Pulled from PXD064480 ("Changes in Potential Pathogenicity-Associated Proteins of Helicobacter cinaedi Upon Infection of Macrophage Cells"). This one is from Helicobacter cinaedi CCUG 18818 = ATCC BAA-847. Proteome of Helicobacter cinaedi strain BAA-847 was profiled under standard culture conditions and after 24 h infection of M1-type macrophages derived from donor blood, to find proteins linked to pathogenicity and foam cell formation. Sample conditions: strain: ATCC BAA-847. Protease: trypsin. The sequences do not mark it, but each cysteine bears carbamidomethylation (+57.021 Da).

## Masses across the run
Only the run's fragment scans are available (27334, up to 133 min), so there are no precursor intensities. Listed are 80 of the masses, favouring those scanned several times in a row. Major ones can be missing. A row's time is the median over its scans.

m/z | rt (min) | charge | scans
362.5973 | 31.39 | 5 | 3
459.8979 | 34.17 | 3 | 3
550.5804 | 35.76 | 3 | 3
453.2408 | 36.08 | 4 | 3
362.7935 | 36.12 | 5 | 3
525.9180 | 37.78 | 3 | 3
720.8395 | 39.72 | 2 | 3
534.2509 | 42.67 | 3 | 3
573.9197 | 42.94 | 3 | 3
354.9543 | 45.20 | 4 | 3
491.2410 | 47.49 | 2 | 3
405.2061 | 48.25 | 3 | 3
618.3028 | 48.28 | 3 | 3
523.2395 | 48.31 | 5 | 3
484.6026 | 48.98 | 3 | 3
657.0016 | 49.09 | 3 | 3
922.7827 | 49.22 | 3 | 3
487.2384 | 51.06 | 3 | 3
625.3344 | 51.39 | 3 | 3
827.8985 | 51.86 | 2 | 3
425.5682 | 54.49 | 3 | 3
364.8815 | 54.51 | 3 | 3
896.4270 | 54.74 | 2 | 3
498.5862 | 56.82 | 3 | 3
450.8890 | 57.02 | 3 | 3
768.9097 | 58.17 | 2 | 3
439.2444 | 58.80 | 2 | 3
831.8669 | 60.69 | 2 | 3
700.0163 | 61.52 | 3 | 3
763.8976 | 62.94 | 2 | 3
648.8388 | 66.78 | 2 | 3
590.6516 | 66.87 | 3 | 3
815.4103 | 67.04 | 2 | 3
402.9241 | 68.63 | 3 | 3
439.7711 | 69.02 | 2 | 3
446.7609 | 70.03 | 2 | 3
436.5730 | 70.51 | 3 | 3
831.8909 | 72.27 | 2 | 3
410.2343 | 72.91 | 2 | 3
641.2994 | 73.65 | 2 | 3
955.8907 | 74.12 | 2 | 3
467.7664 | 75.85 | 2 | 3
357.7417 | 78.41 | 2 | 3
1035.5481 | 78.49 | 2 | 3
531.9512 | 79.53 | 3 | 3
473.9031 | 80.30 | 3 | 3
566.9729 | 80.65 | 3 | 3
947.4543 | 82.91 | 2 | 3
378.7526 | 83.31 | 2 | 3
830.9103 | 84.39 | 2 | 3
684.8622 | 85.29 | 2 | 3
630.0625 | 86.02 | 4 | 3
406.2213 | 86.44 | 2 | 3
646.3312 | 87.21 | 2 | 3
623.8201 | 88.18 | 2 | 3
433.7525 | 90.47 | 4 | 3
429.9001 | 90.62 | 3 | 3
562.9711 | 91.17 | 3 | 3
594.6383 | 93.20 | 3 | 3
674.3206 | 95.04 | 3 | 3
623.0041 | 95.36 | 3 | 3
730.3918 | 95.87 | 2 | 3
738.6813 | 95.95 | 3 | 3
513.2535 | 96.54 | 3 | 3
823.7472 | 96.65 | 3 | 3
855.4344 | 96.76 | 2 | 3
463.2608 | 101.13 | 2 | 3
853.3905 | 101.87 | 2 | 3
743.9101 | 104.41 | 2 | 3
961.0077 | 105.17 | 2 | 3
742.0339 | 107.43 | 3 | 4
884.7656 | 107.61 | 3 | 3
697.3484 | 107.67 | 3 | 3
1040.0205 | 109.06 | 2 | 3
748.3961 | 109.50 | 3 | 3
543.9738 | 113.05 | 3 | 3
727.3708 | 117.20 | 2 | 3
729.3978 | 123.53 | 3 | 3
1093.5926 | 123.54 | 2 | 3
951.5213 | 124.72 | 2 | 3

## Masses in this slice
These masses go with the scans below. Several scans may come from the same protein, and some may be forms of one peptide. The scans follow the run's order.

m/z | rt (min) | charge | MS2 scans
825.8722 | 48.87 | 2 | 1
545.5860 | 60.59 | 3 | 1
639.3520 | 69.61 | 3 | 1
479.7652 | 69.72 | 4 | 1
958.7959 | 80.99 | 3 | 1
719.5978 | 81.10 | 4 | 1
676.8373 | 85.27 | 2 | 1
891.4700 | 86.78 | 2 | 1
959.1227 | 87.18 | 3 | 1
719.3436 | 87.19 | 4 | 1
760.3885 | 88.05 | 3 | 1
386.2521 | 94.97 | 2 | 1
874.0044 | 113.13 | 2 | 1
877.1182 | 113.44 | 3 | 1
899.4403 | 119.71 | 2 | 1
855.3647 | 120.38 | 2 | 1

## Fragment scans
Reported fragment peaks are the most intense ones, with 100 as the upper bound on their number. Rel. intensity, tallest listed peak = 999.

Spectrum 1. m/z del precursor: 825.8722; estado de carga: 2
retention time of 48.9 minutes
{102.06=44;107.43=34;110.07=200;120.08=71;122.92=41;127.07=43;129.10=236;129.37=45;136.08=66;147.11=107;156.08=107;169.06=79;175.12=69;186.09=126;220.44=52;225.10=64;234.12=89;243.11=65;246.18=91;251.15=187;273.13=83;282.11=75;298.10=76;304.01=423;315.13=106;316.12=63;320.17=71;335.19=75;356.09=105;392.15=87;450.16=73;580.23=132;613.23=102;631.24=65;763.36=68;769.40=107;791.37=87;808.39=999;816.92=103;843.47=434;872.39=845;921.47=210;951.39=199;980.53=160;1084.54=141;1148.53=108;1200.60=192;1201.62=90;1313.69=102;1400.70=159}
Call: ANESTYIPM[Oxidation]GCVHR (prob. 90%)
Protein: mannose-1-phosphate guanylyltransferase (HCBAA847_2090, A0AAI8MQQ0)
Fragment ions: y1 175.12; y7 872.39; y9 1148.53; b2 186.09; b3 315.13; y7-64 808.39; y8-64 921.47; b2-17 169.06; b3-17 298.10; immonium E 102.06; immonium H 110.07; immonium Y 136.08

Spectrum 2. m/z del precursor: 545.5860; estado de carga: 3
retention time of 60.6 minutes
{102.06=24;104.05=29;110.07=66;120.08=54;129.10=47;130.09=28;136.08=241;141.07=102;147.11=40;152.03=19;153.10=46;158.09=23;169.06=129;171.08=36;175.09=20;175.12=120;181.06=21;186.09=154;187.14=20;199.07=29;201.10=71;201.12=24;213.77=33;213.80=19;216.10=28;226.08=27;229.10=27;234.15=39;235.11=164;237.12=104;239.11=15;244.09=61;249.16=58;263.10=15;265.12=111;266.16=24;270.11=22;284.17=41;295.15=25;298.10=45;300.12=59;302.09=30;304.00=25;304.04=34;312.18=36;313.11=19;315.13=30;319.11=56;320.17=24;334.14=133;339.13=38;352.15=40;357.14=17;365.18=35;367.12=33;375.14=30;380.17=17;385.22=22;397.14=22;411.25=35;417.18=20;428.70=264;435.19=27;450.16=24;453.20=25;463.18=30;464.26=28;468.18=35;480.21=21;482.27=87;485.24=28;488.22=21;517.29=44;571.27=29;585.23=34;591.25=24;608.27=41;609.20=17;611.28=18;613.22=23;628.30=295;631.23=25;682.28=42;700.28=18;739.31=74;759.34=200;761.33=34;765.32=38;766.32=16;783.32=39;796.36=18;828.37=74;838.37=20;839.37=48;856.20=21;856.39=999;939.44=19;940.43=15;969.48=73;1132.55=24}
Compared with scan 1, the neutral mass is about 15.99 Da lighter. Recurring here: that scan's b2, b3 and y1. Moved by the same mass: scan 1's y7 to 856.39, y9 to 1132.55.
Call: ANESTYIPMGCVHR (prob. 99%)
Protein: mannose-1-phosphate guanylyltransferase (HCBAA847_2090, A0AAI8MQQ0)
Fragment ions: y1 175.12; y2 312.18; y3 411.25; y4 571.27; y5 628.30; y6 759.34; y6^2 380.17; y7 856.39; y7^2 428.70; y8 969.48; y8^2 485.24; y9 1132.55; b2 186.09; b3 315.13; y2-17 295.15; y7-17 839.37; b2-17 169.06; b3-17 298.10; a2 158.09; internal PM-28 201.10; internal NE-28 216.10; internal NE-18 226.08; internal PM 229.10; internal TY-28 237.12; internal NE 244.09; internal TY 265.12; internal STY-18 334.14; internal STY 352.15; internal PMGCVH 682.28; immonium E 102.06; immonium M 104.05; immonium H 110.07; immonium Y 136.08

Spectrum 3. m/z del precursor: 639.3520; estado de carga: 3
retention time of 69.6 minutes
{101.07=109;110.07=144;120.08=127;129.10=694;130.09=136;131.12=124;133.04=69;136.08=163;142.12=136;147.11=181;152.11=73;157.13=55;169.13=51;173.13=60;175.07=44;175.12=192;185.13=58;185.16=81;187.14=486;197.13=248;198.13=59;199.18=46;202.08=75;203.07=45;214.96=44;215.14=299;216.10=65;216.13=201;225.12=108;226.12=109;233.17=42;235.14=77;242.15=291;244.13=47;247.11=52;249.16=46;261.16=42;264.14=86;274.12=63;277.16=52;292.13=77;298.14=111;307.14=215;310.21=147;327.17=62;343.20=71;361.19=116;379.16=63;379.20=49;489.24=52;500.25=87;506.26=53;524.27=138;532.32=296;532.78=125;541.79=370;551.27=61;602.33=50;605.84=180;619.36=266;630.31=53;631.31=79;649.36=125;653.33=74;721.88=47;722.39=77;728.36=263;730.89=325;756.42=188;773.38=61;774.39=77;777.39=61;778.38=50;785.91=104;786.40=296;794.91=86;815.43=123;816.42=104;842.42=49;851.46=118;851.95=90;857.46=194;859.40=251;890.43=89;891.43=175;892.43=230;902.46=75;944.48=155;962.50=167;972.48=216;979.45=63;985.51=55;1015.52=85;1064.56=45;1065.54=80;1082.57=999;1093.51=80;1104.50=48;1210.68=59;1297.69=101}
Call: LTLQYSKPQTHSPFLR (prob. 99%)
Protein: mannose-1-phosphate guanylyltransferase (HCBAA847_2090, A0AAI8MQQ0)
Fragment ions: y1 175.12; y4 532.32; y6 756.42; y7 857.46; y8 985.51; y9 1082.57; y9^2 541.79; y10 1210.68; y10^2 605.84; y12^2 730.89; y13^2 794.91; y14^2 851.46; b2 215.14; b11 1297.69; b11^2 649.36; y5-17 602.33; y9-18 1064.56; y9-17 1065.54; y9-18^2 532.78; y12-18^2 721.88; y13-18^2 785.91; y13-17^2 786.40; b2-18 197.13; b3-18 310.21; a2 187.14; internal PQ-28 198.13; internal SK 216.13; internal PQ 226.12; internal FL-28 233.17; internal LQ 242.15; internal FL 261.16; internal QY-28 264.14; internal QY 292.13; internal PQT 327.17; internal TLQ 343.20; internal QYS 379.16; internal TLQY 506.26; immonium Q 101.07; immonium H 110.07; immonium F 120.08; immonium Y 136.08; y12-18^2 13C 722.39

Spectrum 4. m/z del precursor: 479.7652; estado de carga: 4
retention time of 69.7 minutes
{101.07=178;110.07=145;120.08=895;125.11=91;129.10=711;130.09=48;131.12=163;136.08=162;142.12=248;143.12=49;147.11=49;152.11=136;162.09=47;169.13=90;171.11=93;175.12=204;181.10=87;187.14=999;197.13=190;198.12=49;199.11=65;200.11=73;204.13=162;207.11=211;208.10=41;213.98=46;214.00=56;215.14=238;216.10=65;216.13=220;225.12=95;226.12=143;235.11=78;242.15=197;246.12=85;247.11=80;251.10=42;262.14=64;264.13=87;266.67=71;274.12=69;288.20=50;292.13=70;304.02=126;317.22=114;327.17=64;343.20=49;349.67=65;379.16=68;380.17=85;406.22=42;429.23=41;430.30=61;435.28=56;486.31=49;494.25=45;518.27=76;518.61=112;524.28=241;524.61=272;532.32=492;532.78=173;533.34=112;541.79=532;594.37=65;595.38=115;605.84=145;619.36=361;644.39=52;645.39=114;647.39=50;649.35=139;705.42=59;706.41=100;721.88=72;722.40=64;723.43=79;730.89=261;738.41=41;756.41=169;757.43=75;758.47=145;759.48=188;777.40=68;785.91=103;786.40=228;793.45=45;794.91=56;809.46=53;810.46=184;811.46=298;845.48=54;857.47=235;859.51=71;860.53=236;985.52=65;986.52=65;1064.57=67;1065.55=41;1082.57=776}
The same neutral mass as scan 3, in a different charge state and at about the same time. The peaks in common include that scan's y6, y7, y8, y9, y9^2, y10^2, y12^2 and y13^2.
Call: LTLQYSKPQTHSPFLR (prob. 99%)
Protein: mannose-1-phosphate guanylyltransferase (HCBAA847_2090, A0AAI8MQQ0)
Fragment ions: y1 175.12; y2 288.20; y3 435.28; y4 532.32; y4^2 266.67; y6 756.41; y7 857.47; y7^2 429.23; y8 985.52; y9 1082.57; y9^2 541.79; y10^2 605.84; y12^2 730.89; y13^2 794.91; b2 215.14; b11^2 649.35; y6-18 738.41; y9-18 1064.57; y9-17 1065.55; y9-18^2 532.78; y12-18^2 721.88; y13-18^2 785.91; y13-17^2 786.40; b2-18 197.13; a2 187.14; internal PQ-28 198.12; internal SK 216.13; internal PQ 226.12; internal LQ 242.15; internal YS 251.10; internal QY-28 264.13; internal QY 292.13; internal PQT 327.17; internal TLQ 343.20; internal QYS 379.16; immonium Q 101.07; immonium H 110.07; immonium F 120.08; immonium Y 136.08; y8 13C 986.52

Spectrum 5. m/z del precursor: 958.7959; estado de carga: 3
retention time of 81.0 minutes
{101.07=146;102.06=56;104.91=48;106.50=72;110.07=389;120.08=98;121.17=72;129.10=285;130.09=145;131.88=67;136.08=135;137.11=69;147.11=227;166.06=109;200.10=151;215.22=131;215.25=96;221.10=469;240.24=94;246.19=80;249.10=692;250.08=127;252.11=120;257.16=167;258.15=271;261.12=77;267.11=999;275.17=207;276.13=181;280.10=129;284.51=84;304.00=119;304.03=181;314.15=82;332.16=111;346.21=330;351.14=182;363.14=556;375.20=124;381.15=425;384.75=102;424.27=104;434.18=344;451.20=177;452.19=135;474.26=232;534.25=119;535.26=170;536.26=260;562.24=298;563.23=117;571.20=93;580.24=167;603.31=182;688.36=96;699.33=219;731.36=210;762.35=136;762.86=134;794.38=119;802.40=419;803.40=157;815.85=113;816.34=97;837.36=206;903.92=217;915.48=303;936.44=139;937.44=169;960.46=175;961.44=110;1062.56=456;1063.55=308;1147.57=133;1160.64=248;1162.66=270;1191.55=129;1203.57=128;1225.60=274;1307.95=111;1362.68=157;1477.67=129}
Call: EHNAQFQVITNDNHYFIAQEQAQK via the M+1 peak (prob. 99%)
Protein: mannose-1-phosphate guanylyltransferase (HCBAA847_2090, A0AAI8MQQ0)
Fragment ions: y1 147.11; y2 275.17; y3 346.21; y4 474.26; y5 603.31; y6 731.36; y7 802.40; y8 915.48; y9 1062.56; y10 1225.60; y11 1362.68; y15^2 903.92; y16^2 960.46; y19^2 1147.57; b2 267.11; b3 381.15; b4 452.19; b5 580.24; b12^2 699.33; y1-18 129.10; y1-17 130.09; y2-18 257.16; y2-17 258.15; b2-18 249.10; b3-18 363.14; b4-18 434.18; b5-18 562.24; b5-17 563.23; b7-18 837.36; b8-18 936.44; b20-18^2 1191.55; a1 102.06; internal AQ 200.10; internal HN 252.11; internal QF 276.13; internal NAQ 314.15; internal FQV 375.20; internal HNAQ 451.20; immonium Q 101.07; immonium H 110.07; immonium F 120.08; immonium Y 136.08; b8-18 13C 937.44

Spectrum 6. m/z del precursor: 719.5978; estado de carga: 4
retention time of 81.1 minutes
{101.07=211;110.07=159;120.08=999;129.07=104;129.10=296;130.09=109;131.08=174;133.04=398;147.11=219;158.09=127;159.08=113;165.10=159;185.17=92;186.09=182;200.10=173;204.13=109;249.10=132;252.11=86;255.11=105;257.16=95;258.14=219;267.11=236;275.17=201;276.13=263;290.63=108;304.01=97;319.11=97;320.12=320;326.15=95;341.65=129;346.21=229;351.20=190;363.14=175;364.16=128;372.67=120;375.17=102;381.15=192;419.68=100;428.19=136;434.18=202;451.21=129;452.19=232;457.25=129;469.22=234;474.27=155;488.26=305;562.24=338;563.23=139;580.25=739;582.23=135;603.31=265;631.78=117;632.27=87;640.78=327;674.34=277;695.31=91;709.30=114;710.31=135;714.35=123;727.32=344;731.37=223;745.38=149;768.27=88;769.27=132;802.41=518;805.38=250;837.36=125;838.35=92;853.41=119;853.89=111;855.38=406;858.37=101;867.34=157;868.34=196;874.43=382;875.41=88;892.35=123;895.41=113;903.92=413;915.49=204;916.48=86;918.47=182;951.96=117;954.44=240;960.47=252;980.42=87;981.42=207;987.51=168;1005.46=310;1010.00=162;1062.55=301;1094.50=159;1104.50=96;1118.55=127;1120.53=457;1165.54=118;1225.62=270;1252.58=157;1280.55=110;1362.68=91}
Call: EHNAQFQVITNDNHYFIAQEQAQK via the M+2 peak (prob. 99%)
Protein: mannose-1-phosphate guanylyltransferase (HCBAA847_2090, A0AAI8MQQ0)
Fragment ions: y1 147.11; y2 275.17; y3 346.21; y4 474.27; y5 603.31; y6 731.37; y7 802.41; y8 915.49; y9 1062.55; y10 1225.62; y11 1362.68; y14^2 853.41; y15^2 903.92; y16^2 960.47; y17^2 1010.00; b2 267.11; b3 381.15; b4 452.19; b5 580.25; b5^2 290.63; b6 727.32; b6^2 364.16; b7 855.38; b7^2 428.19; b8 954.44; y1-18 129.10; y1-17 130.09; y2-18 257.16; y2-17 258.14; y6-17 714.35; y15-17^2 895.41; y16-17^2 951.96; b2-18 249.10; b3-18 363.14; b4-18 434.18; b5-18 562.24; b6-18 709.30; b7-18 837.36; b7-17 838.35; b7-17^2 419.68; b8-17^2 469.22; internal NA-28 158.09; internal NA 186.09; internal AQ 200.10; internal HN 252.11; internal QF 276.13; immonium Q 101.07; immonium H 110.07; immonium F 120.08

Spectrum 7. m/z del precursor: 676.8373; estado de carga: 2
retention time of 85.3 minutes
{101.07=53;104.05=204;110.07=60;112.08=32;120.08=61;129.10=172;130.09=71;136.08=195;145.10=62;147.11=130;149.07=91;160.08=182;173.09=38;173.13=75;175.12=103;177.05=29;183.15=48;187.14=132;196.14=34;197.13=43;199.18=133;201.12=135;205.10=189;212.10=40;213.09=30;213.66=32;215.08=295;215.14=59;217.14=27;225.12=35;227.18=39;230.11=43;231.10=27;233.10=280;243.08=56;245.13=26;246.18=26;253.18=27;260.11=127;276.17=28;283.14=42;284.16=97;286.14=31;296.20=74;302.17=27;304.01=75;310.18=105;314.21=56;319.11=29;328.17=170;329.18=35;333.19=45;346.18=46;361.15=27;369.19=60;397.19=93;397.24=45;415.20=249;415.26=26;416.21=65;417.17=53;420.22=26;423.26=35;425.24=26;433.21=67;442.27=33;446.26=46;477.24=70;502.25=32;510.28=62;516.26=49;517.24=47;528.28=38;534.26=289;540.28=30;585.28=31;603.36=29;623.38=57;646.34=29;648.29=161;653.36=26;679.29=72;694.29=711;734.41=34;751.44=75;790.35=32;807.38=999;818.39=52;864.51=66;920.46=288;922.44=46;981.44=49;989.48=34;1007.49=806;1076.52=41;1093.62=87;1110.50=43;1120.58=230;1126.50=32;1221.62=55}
Call: MTISILCGGSGTR (prob. 99%)
Protein: mannose-1-phosphate guanylyltransferase (HCBAA847_2090, A0AAI8MQQ0)
Fragment ions: y1 175.12; y2 276.17; y3 333.19; y4 420.22; y5 477.24; y6 534.26; y7 694.29; y8 807.38; y9 920.46; y10 1007.49; y11 1120.58; y12 1221.62; b2 233.10; b3 346.18; b4 433.21; y6-18 516.26; y8-17 790.35; y10-18 989.48; b2-18 215.08; b3-18 328.17; b4-18 415.20; b5-18 528.28; a2 205.10; internal IS-28 173.13; internal TI-28 187.14; internal TI-18 197.13; internal IL-28 199.18; internal IS 201.12; internal TI 215.14; internal IL 227.18; internal TIS-18 284.16; internal ISI-18 296.20; internal TIS 302.17; internal ISI 314.21; immonium M 104.05

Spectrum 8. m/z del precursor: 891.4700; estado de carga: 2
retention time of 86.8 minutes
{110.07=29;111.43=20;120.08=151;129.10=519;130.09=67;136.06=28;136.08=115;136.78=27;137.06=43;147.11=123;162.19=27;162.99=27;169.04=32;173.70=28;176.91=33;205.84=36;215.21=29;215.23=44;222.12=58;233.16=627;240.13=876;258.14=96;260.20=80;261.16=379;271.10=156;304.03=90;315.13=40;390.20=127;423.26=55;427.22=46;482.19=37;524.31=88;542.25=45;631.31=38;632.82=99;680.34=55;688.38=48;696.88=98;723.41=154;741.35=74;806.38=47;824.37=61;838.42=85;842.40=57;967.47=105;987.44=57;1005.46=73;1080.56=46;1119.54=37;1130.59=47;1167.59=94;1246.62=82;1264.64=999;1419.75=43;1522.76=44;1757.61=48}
Call: FIEKPSLEDAQTYLK (prob. 99%)
Protein: mannose-1-phosphate guanylyltransferase (HCBAA847_2090, A0AAI8MQQ0)
Fragment ions: y1 147.11; y2 260.20; y3 423.26; y4 524.31; y6 723.41; y7 838.42; y8 967.47; y9 1080.56; y10 1167.59; y11 1264.64; y11^2 632.82; y12^2 696.88; b2 261.16; b3 390.20; b10 1130.59; b12^2 680.34; b13 1522.76; y1-18 129.10; y1-17 130.09; y11-18 1246.62; a2 233.16; internal EK-18 240.13; internal EK 258.14; internal DAQ 315.13; internal PSLED 542.25; immonium F 120.08; immonium Y 136.08

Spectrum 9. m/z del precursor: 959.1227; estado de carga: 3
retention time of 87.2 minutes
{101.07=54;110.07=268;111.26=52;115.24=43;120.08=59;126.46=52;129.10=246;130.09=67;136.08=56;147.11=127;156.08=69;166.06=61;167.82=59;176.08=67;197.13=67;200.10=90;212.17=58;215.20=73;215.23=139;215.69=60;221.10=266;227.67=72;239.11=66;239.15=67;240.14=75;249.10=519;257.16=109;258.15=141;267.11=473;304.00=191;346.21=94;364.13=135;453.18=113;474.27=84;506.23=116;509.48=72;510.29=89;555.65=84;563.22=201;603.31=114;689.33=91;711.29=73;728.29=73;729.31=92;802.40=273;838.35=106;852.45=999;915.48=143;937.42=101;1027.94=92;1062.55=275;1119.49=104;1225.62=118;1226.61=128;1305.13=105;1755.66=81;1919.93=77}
Call: EHN[Deamidated]AQFQVITNDNHYFIAQEQAQK via the M+1 peak (prob. 90%)
Protein: mannose-1-phosphate guanylyltransferase (HCBAA847_2090, A0AAI8MQQ0)
Fragment ions: y1 147.11; y3 346.21; y4 474.27; y5 603.31; y7 802.40; y8 915.48; y9 1062.55; y10 1225.62; y16 1919.93; b2 267.11; b4 453.18; b6 728.29; y1-18 129.10; y1-17 130.09; y2-18 257.16; y2-17 258.15; b2-18 249.10; b3-18 364.13; b5-18 563.22; b7-18 838.35; b8-18 937.42; a2 239.11; internal AQ 200.10; immonium Q 101.07; immonium H 110.07; immonium F 120.08; immonium Y 136.08

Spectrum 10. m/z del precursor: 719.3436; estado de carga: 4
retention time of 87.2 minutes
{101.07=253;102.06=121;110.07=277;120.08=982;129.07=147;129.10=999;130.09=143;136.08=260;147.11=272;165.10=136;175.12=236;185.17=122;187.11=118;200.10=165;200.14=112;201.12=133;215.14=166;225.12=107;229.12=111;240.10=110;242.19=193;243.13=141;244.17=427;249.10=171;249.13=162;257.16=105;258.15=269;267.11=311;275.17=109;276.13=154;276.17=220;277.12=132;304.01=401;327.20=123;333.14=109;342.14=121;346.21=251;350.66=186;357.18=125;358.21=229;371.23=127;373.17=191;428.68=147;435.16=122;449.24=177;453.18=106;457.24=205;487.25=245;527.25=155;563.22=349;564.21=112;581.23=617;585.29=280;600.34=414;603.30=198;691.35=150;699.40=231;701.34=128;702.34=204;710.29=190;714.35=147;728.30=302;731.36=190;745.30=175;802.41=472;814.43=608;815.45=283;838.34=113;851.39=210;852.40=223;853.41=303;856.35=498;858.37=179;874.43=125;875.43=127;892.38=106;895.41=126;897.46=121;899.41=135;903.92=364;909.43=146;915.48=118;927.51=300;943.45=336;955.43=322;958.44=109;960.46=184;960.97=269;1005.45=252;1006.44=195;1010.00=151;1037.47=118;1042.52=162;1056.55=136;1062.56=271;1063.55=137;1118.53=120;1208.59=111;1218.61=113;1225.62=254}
Call: EHN[Deamidated]AQFQVITNDNHYFIAQEQAQK (prob. 95%)
Protein: mannose-1-phosphate guanylyltransferase (HCBAA847_2090, A0AAI8MQQ0)
Fragment ions: y1 147.11; y2 275.17; y3 346.21; y5 603.30; y6 731.36; y7 802.41; y8 915.48; y9 1062.56; y10 1225.62; y14^2 853.41; y15^2 903.92; y16^2 960.46; y17^2 1010.00; b2 267.11; b4 453.18; b5 581.23; b6 728.30; b7 856.35; b7^2 428.68; b8 955.43; b10^2 585.29; y1-18 129.10; y1-17 130.09; y2-18 257.16; y2-17 258.15; y4-17 457.24; y6-17 714.35; y6-18^2 357.18; y8-18^2 449.24; y10-17 1208.59; y15-17^2 895.41; b2-18 249.10; b4-18 435.16; b5-18 563.22; b5-17 564.21; b6-18 710.29; b7-18 838.34; a1 102.06; internal AQ 200.10; internal IT 215.14; internal QF 276.13; immonium Q 101.07; immonium H 110.07; immonium F 120.08; immonium Y 136.08; y16^2 13C 960.97

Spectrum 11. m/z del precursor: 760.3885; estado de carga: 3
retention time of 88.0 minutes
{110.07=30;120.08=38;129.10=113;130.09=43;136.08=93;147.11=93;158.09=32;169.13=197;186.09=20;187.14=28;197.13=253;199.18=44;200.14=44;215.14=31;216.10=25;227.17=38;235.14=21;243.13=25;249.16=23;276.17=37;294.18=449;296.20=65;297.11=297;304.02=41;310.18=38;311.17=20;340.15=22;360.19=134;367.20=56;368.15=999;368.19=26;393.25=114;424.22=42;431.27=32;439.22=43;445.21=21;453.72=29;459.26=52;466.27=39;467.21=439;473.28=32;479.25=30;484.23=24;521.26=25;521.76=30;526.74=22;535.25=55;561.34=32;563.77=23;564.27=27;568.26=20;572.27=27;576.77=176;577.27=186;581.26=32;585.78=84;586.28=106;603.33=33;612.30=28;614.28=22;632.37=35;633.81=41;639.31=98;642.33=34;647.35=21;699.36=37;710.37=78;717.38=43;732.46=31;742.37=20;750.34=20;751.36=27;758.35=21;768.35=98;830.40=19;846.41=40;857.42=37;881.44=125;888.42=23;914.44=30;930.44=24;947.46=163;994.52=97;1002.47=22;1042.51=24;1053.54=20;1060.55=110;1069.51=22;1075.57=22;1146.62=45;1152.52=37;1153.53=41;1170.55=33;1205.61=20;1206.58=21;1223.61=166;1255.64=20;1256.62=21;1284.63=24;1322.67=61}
Call: NAHRPWGSYTILLESQNYK via the M+2 peak (prob. 99%)
Protein: mannose-1-phosphate guanylyltransferase (HCBAA847_2090, A0AAI8MQQ0)
Fragment ions: y1 147.11; y2 310.18; y3 424.22; y5 639.31; y6 768.35; y7 881.44; y8 994.52; b2 186.09; b4 479.25; b8^2 453.72; b9 1069.51; b9^2 535.25; b10 1170.55; b10^2 585.78; b11^2 642.33; y1-18 129.10; y1-17 130.09; y6-18 750.34; b8-18 888.42; b8-17^2 445.21; b9-17^2 526.74; b10-18 1152.52; b10-17 1153.53; b10-18^2 576.77; b11-17^2 633.81; a2 158.09; immonium H 110.07; immonium Y 136.08; b10-18^2 13C 577.27; b10^2 13C 586.28

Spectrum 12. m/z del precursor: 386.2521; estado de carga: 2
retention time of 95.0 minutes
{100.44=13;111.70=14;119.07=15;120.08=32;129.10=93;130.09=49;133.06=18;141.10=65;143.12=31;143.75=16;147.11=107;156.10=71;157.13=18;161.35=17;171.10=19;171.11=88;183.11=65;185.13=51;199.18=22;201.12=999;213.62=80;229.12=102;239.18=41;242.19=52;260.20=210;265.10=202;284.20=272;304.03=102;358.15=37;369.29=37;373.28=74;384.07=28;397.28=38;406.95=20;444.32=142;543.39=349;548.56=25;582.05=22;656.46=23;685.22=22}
Call: DIVALLK (prob. 99%)
Protein: mannose-1-phosphate guanylyltransferase (HCBAA847_2090, A0AAI8MQQ0)
Fragment ions: y1 147.11; y2 260.20; y3 373.28; y4 444.32; y5 543.39; y6 656.46; b2 229.12; y1-18 129.10; y1-17 130.09; y2-18 242.19; a2 201.12; internal VA-28 143.12; internal AL-28 157.13; internal VA 171.11; internal AL 185.13; internal IVA 284.20; internal IVAL 397.28

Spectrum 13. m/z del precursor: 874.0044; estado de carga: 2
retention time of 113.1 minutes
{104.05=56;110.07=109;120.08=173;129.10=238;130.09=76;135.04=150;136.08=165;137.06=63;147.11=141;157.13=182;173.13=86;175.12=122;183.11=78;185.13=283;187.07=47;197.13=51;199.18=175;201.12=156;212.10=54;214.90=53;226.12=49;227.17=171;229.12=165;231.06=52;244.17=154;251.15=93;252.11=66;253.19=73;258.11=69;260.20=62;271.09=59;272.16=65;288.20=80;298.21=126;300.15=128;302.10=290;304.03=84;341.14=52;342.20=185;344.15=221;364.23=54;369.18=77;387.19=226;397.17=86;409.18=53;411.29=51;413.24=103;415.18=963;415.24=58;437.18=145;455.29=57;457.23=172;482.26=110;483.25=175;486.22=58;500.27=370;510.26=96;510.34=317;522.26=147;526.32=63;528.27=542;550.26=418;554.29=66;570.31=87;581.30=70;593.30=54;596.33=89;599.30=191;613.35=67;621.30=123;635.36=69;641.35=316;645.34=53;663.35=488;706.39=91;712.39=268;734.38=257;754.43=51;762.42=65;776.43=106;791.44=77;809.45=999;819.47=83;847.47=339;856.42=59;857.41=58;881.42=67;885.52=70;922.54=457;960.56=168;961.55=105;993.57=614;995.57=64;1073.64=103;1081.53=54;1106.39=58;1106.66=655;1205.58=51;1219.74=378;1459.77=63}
Call: IADDIILALPSDHLIK (prob. 99%)
Protein: mannose-1-phosphate guanylyltransferase (HCBAA847_2090, A0AAI8MQQ0)
Fragment ions: y1 147.11; y2 260.20; y4 510.34; y6 712.39; y7 809.45; y8 922.54; y9 993.57; y10 1106.66; y11 1219.74; b2 185.13; b3 300.15; b4 415.18; b5 528.27; b6 641.35; y1-18 129.10; y1-17 130.09; y7-18 791.44; b4-18 397.17; b5-18 510.26; a2 157.13; a3 272.16; a4 387.19; a5 500.27; a6 613.35; internal AD 187.07; internal II-28 199.18; internal DI-28 201.12; internal II 227.17; internal DI 229.12; internal DD 231.06; internal HL 251.15; internal ILA 298.21; internal ADD 302.10; internal DII 342.20; internal DDI 344.15; internal IILA 411.29; internal PSDH 437.18; internal DIIL 455.29; internal DDII 457.23; internal PSDHL 550.26; internal PSDHLI 663.35; immonium H 110.07

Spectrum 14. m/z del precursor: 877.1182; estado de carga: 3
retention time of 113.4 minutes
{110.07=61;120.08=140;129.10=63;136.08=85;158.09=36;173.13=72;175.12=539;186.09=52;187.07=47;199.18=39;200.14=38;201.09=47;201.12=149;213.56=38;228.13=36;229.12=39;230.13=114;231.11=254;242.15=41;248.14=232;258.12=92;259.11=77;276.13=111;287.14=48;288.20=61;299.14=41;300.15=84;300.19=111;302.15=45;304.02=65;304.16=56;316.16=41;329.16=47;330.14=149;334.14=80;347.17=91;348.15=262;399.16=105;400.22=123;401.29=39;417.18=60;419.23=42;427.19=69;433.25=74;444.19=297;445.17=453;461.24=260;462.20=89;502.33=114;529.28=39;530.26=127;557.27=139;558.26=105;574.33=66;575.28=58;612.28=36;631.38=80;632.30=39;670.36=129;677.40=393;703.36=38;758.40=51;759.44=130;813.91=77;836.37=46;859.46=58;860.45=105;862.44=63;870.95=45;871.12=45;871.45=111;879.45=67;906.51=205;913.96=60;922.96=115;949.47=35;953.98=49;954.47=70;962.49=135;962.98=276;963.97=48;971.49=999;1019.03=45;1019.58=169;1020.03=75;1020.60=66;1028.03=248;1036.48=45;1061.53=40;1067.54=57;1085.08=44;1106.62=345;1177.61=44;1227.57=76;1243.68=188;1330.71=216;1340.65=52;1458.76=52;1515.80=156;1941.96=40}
Call: QFADILPSNQGQSHSLFQETLLR (prob. 99%)
Protein: mannose-1-phosphate guanylyltransferase (HCBAA847_2090, A0AAI8MQQ0)
Fragment ions: y1 175.12; y2 288.20; y3 401.29; y4 502.33; y5 631.38; y6 759.44; y7 906.51; y8 1019.58; y9 1106.62; y10 1243.68; y11 1330.71; y12 1458.76; y13 1515.80; y13^2 758.40; y15^2 879.45; y16^2 922.96; y17 1941.96; y17^2 971.49; y18^2 1028.03; y21^2 1177.61; b2 276.13; b3 347.17; b4 462.20; b5 575.28; y1-17 158.09; y14-17^2 813.91; y15-17^2 870.95; y16-18^2 913.96; y17-18^2 962.49; y17-17^2 962.98; y18-18^2 1019.03; b2-18 258.12; b2-17 259.11; b3-18 329.16; b3-17 330.14; b4-18 444.19; b4-17 445.17; b5-18 557.27; b5-17 558.26; b6-18 670.36; a2 248.14; precursor-18^3 871.12; precursor-17^3 871.45; internal SL-28 173.13; internal AD 187.07; internal SL 201.12; internal DI 229.12; internal PSN 299.14; internal ADI 300.15; internal FAD 334.14; internal PSNQ 427.19; internal PSNQGQ 612.28; immonium H 110.07; immonium F 120.08

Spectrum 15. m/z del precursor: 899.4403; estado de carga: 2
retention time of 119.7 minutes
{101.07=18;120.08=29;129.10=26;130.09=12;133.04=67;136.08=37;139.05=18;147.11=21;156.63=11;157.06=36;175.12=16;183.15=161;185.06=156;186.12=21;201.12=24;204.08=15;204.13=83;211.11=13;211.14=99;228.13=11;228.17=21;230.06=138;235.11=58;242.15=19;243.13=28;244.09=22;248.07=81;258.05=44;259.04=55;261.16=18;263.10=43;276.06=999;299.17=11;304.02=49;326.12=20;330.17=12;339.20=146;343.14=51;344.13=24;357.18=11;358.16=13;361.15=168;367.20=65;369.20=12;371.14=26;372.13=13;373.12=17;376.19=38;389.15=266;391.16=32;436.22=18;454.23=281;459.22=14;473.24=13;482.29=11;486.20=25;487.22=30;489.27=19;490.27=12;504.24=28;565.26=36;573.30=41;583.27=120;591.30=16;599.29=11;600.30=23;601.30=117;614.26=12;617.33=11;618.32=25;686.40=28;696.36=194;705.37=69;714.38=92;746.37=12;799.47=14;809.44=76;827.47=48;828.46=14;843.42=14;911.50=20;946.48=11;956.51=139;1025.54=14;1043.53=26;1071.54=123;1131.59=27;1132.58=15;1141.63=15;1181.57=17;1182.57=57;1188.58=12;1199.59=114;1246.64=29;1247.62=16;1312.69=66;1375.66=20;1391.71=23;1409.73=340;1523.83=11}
Call: CDIPLQDFILESYGK (prob. 99%)
Protein: mannose-1-phosphate guanylyltransferase (HCBAA847_2090, A0AAI8MQQ0)
Fragment ions: y1 147.11; y2 204.13; y3 367.20; y4 454.23; y5 583.27; y6 696.36; y7 809.44; y8 956.51; y9 1071.54; y10 1199.59; y10^2 600.30; y11 1312.69; y12 1409.73; y12^2 705.37; b2 276.06; b3 389.15; b4 486.20; b5 599.29; y1-18 129.10; y1-17 130.09; y2-18 186.12; y4-18 436.22; y5-18 565.26; y10-17 1182.57; y10-18^2 591.30; y12-18 1391.71; b2-18 258.05; b3-18 371.14; a1 133.04; a2 248.07; a3 361.15; internal IP-28 183.15; internal IP 211.14; internal DF-28 235.11; internal LQ 242.15; internal LE 243.13; internal QD 244.09; internal FI 261.16; internal DF 263.10; internal PLQ 339.20; internal LQD 357.18; internal DFI 376.19; internal QDF 391.16; internal DFIL 489.27; internal LQDF 504.24; internal PLQDF 601.30; internal PLQDFI 714.38; immonium Q 101.07; immonium F 120.08; immonium Y 136.08

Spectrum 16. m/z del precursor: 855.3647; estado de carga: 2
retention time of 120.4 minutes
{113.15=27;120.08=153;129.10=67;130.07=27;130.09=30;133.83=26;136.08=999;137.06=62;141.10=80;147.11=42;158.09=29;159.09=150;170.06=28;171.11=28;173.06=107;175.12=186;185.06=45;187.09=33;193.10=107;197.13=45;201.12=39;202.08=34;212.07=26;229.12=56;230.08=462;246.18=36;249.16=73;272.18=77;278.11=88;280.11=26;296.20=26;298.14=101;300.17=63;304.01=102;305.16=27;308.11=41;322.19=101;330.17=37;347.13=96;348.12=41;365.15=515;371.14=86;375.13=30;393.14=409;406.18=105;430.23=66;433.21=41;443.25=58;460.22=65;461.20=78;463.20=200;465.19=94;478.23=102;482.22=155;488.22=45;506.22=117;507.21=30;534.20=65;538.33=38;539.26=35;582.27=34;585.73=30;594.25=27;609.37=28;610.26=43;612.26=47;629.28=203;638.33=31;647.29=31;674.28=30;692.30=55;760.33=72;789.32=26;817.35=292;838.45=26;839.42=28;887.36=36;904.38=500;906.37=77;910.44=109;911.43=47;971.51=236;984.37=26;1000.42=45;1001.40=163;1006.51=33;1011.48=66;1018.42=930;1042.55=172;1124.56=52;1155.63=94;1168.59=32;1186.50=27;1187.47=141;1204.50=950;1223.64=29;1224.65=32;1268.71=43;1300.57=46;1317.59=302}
Call: DGGYLWNSGMFCFR (prob. 99%)
Protein: mannose-1-phosphate guanylyltransferase (HCBAA847_2090, A0AAI8MQQ0)
Fragment ions: y1 175.12; y2 322.19; y3 482.22; y4 629.28; y5 760.33; y6 817.35; y7 904.38; y8 1018.42; y9 1204.50; y10 1317.59; b2 173.06; b3 230.08; b4 393.14; b5 506.22; b6 692.30; y1-17 158.09; y2-17 305.16; y3-17 465.19; y4-17 612.26; y8-18 1000.42; y8-17 1001.40; y9-18 1186.50; y9-17 1187.47; y10-17 1300.57; b3-18 212.07; b4-18 375.13; b5-18 488.22; b7-17 789.32; a3 202.08; a4 365.15; a5 478.23; internal LW-28 272.18; internal GGY 278.11; internal FC-28 280.11; internal LW 300.17; internal FC 308.11; immonium F 120.08; immonium Y 136.08; immonium W 159.09

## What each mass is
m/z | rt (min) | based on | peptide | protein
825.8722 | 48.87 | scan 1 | ANESTYIPM[Oxidation]GCVHR | mannose-1-phosphate guanylyltransferase (A0AAI8MQQ0)
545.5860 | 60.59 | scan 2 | ANESTYIPMGCVHR | mannose-1-phosphate guanylyltransferase (A0AAI8MQQ0)
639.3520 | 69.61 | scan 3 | LTLQYSKPQTHSPFLR | mannose-1-phosphate guanylyltransferase (A0AAI8MQQ0)
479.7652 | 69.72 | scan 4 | LTLQYSKPQTHSPFLR | mannose-1-phosphate guanylyltransferase (A0AAI8MQQ0)
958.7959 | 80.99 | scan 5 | EHNAQFQVITNDNHYFIAQEQAQK via the M+1 peak | mannose-1-phosphate guanylyltransferase (A0AAI8MQQ0)
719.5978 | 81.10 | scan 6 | EHNAQFQVITNDNHYFIAQEQAQK via the M+2 peak | mannose-1-phosphate guanylyltransferase (A0AAI8MQQ0)
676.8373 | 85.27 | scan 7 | MTISILCGGSGTR | mannose-1-phosphate guanylyltransferase (A0AAI8MQQ0)
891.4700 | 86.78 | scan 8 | FIEKPSLEDAQTYLK | mannose-1-phosphate guanylyltransferase (A0AAI8MQQ0)
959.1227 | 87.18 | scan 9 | EHN[Deamidated]AQFQVITNDNHYFIAQEQAQK via the M+1 peak | mannose-1-phosphate guanylyltransferase (A0AAI8MQQ0)
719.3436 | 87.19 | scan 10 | EHN[Deamidated]AQFQVITNDNHYFIAQEQAQK | mannose-1-phosphate guanylyltransferase (A0AAI8MQQ0)
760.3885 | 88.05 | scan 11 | NAHRPWGSYTILLESQNYK via the M+2 peak | mannose-1-phosphate guanylyltransferase (A0AAI8MQQ0)
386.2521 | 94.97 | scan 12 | DIVALLK | mannose-1-phosphate guanylyltransferase (A0AAI8MQQ0)
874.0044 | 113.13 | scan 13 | IADDIILALPSDHLIK | mannose-1-phosphate guanylyltransferase (A0AAI8MQQ0)
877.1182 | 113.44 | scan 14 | QFADILPSNQGQSHSLFQETLLR | mannose-1-phosphate guanylyltransferase (A0AAI8MQQ0)
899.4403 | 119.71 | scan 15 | CDIPLQDFILESYGK | mannose-1-phosphate guanylyltransferase (A0AAI8MQQ0)
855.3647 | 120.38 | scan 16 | DGGYLWNSGMFCFR | mannose-1-phosphate guanylyltransferase (A0AAI8MQQ0)

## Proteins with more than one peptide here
- Scans 1, 2, 3, 4, 5, 6, 7, 8, 9, 10, 11, 12, 13, 14, 15 and 16: 11 peptides of mannose-1-phosphate guanylyltransferase (HCBAA847_2090, A0AAI8MQQ0). These scans cover residues 1-13, 25-47, 54-92, 114-129, 177-205, 226-241, 347-353, 365-383 and 427-440 of its 475 residues.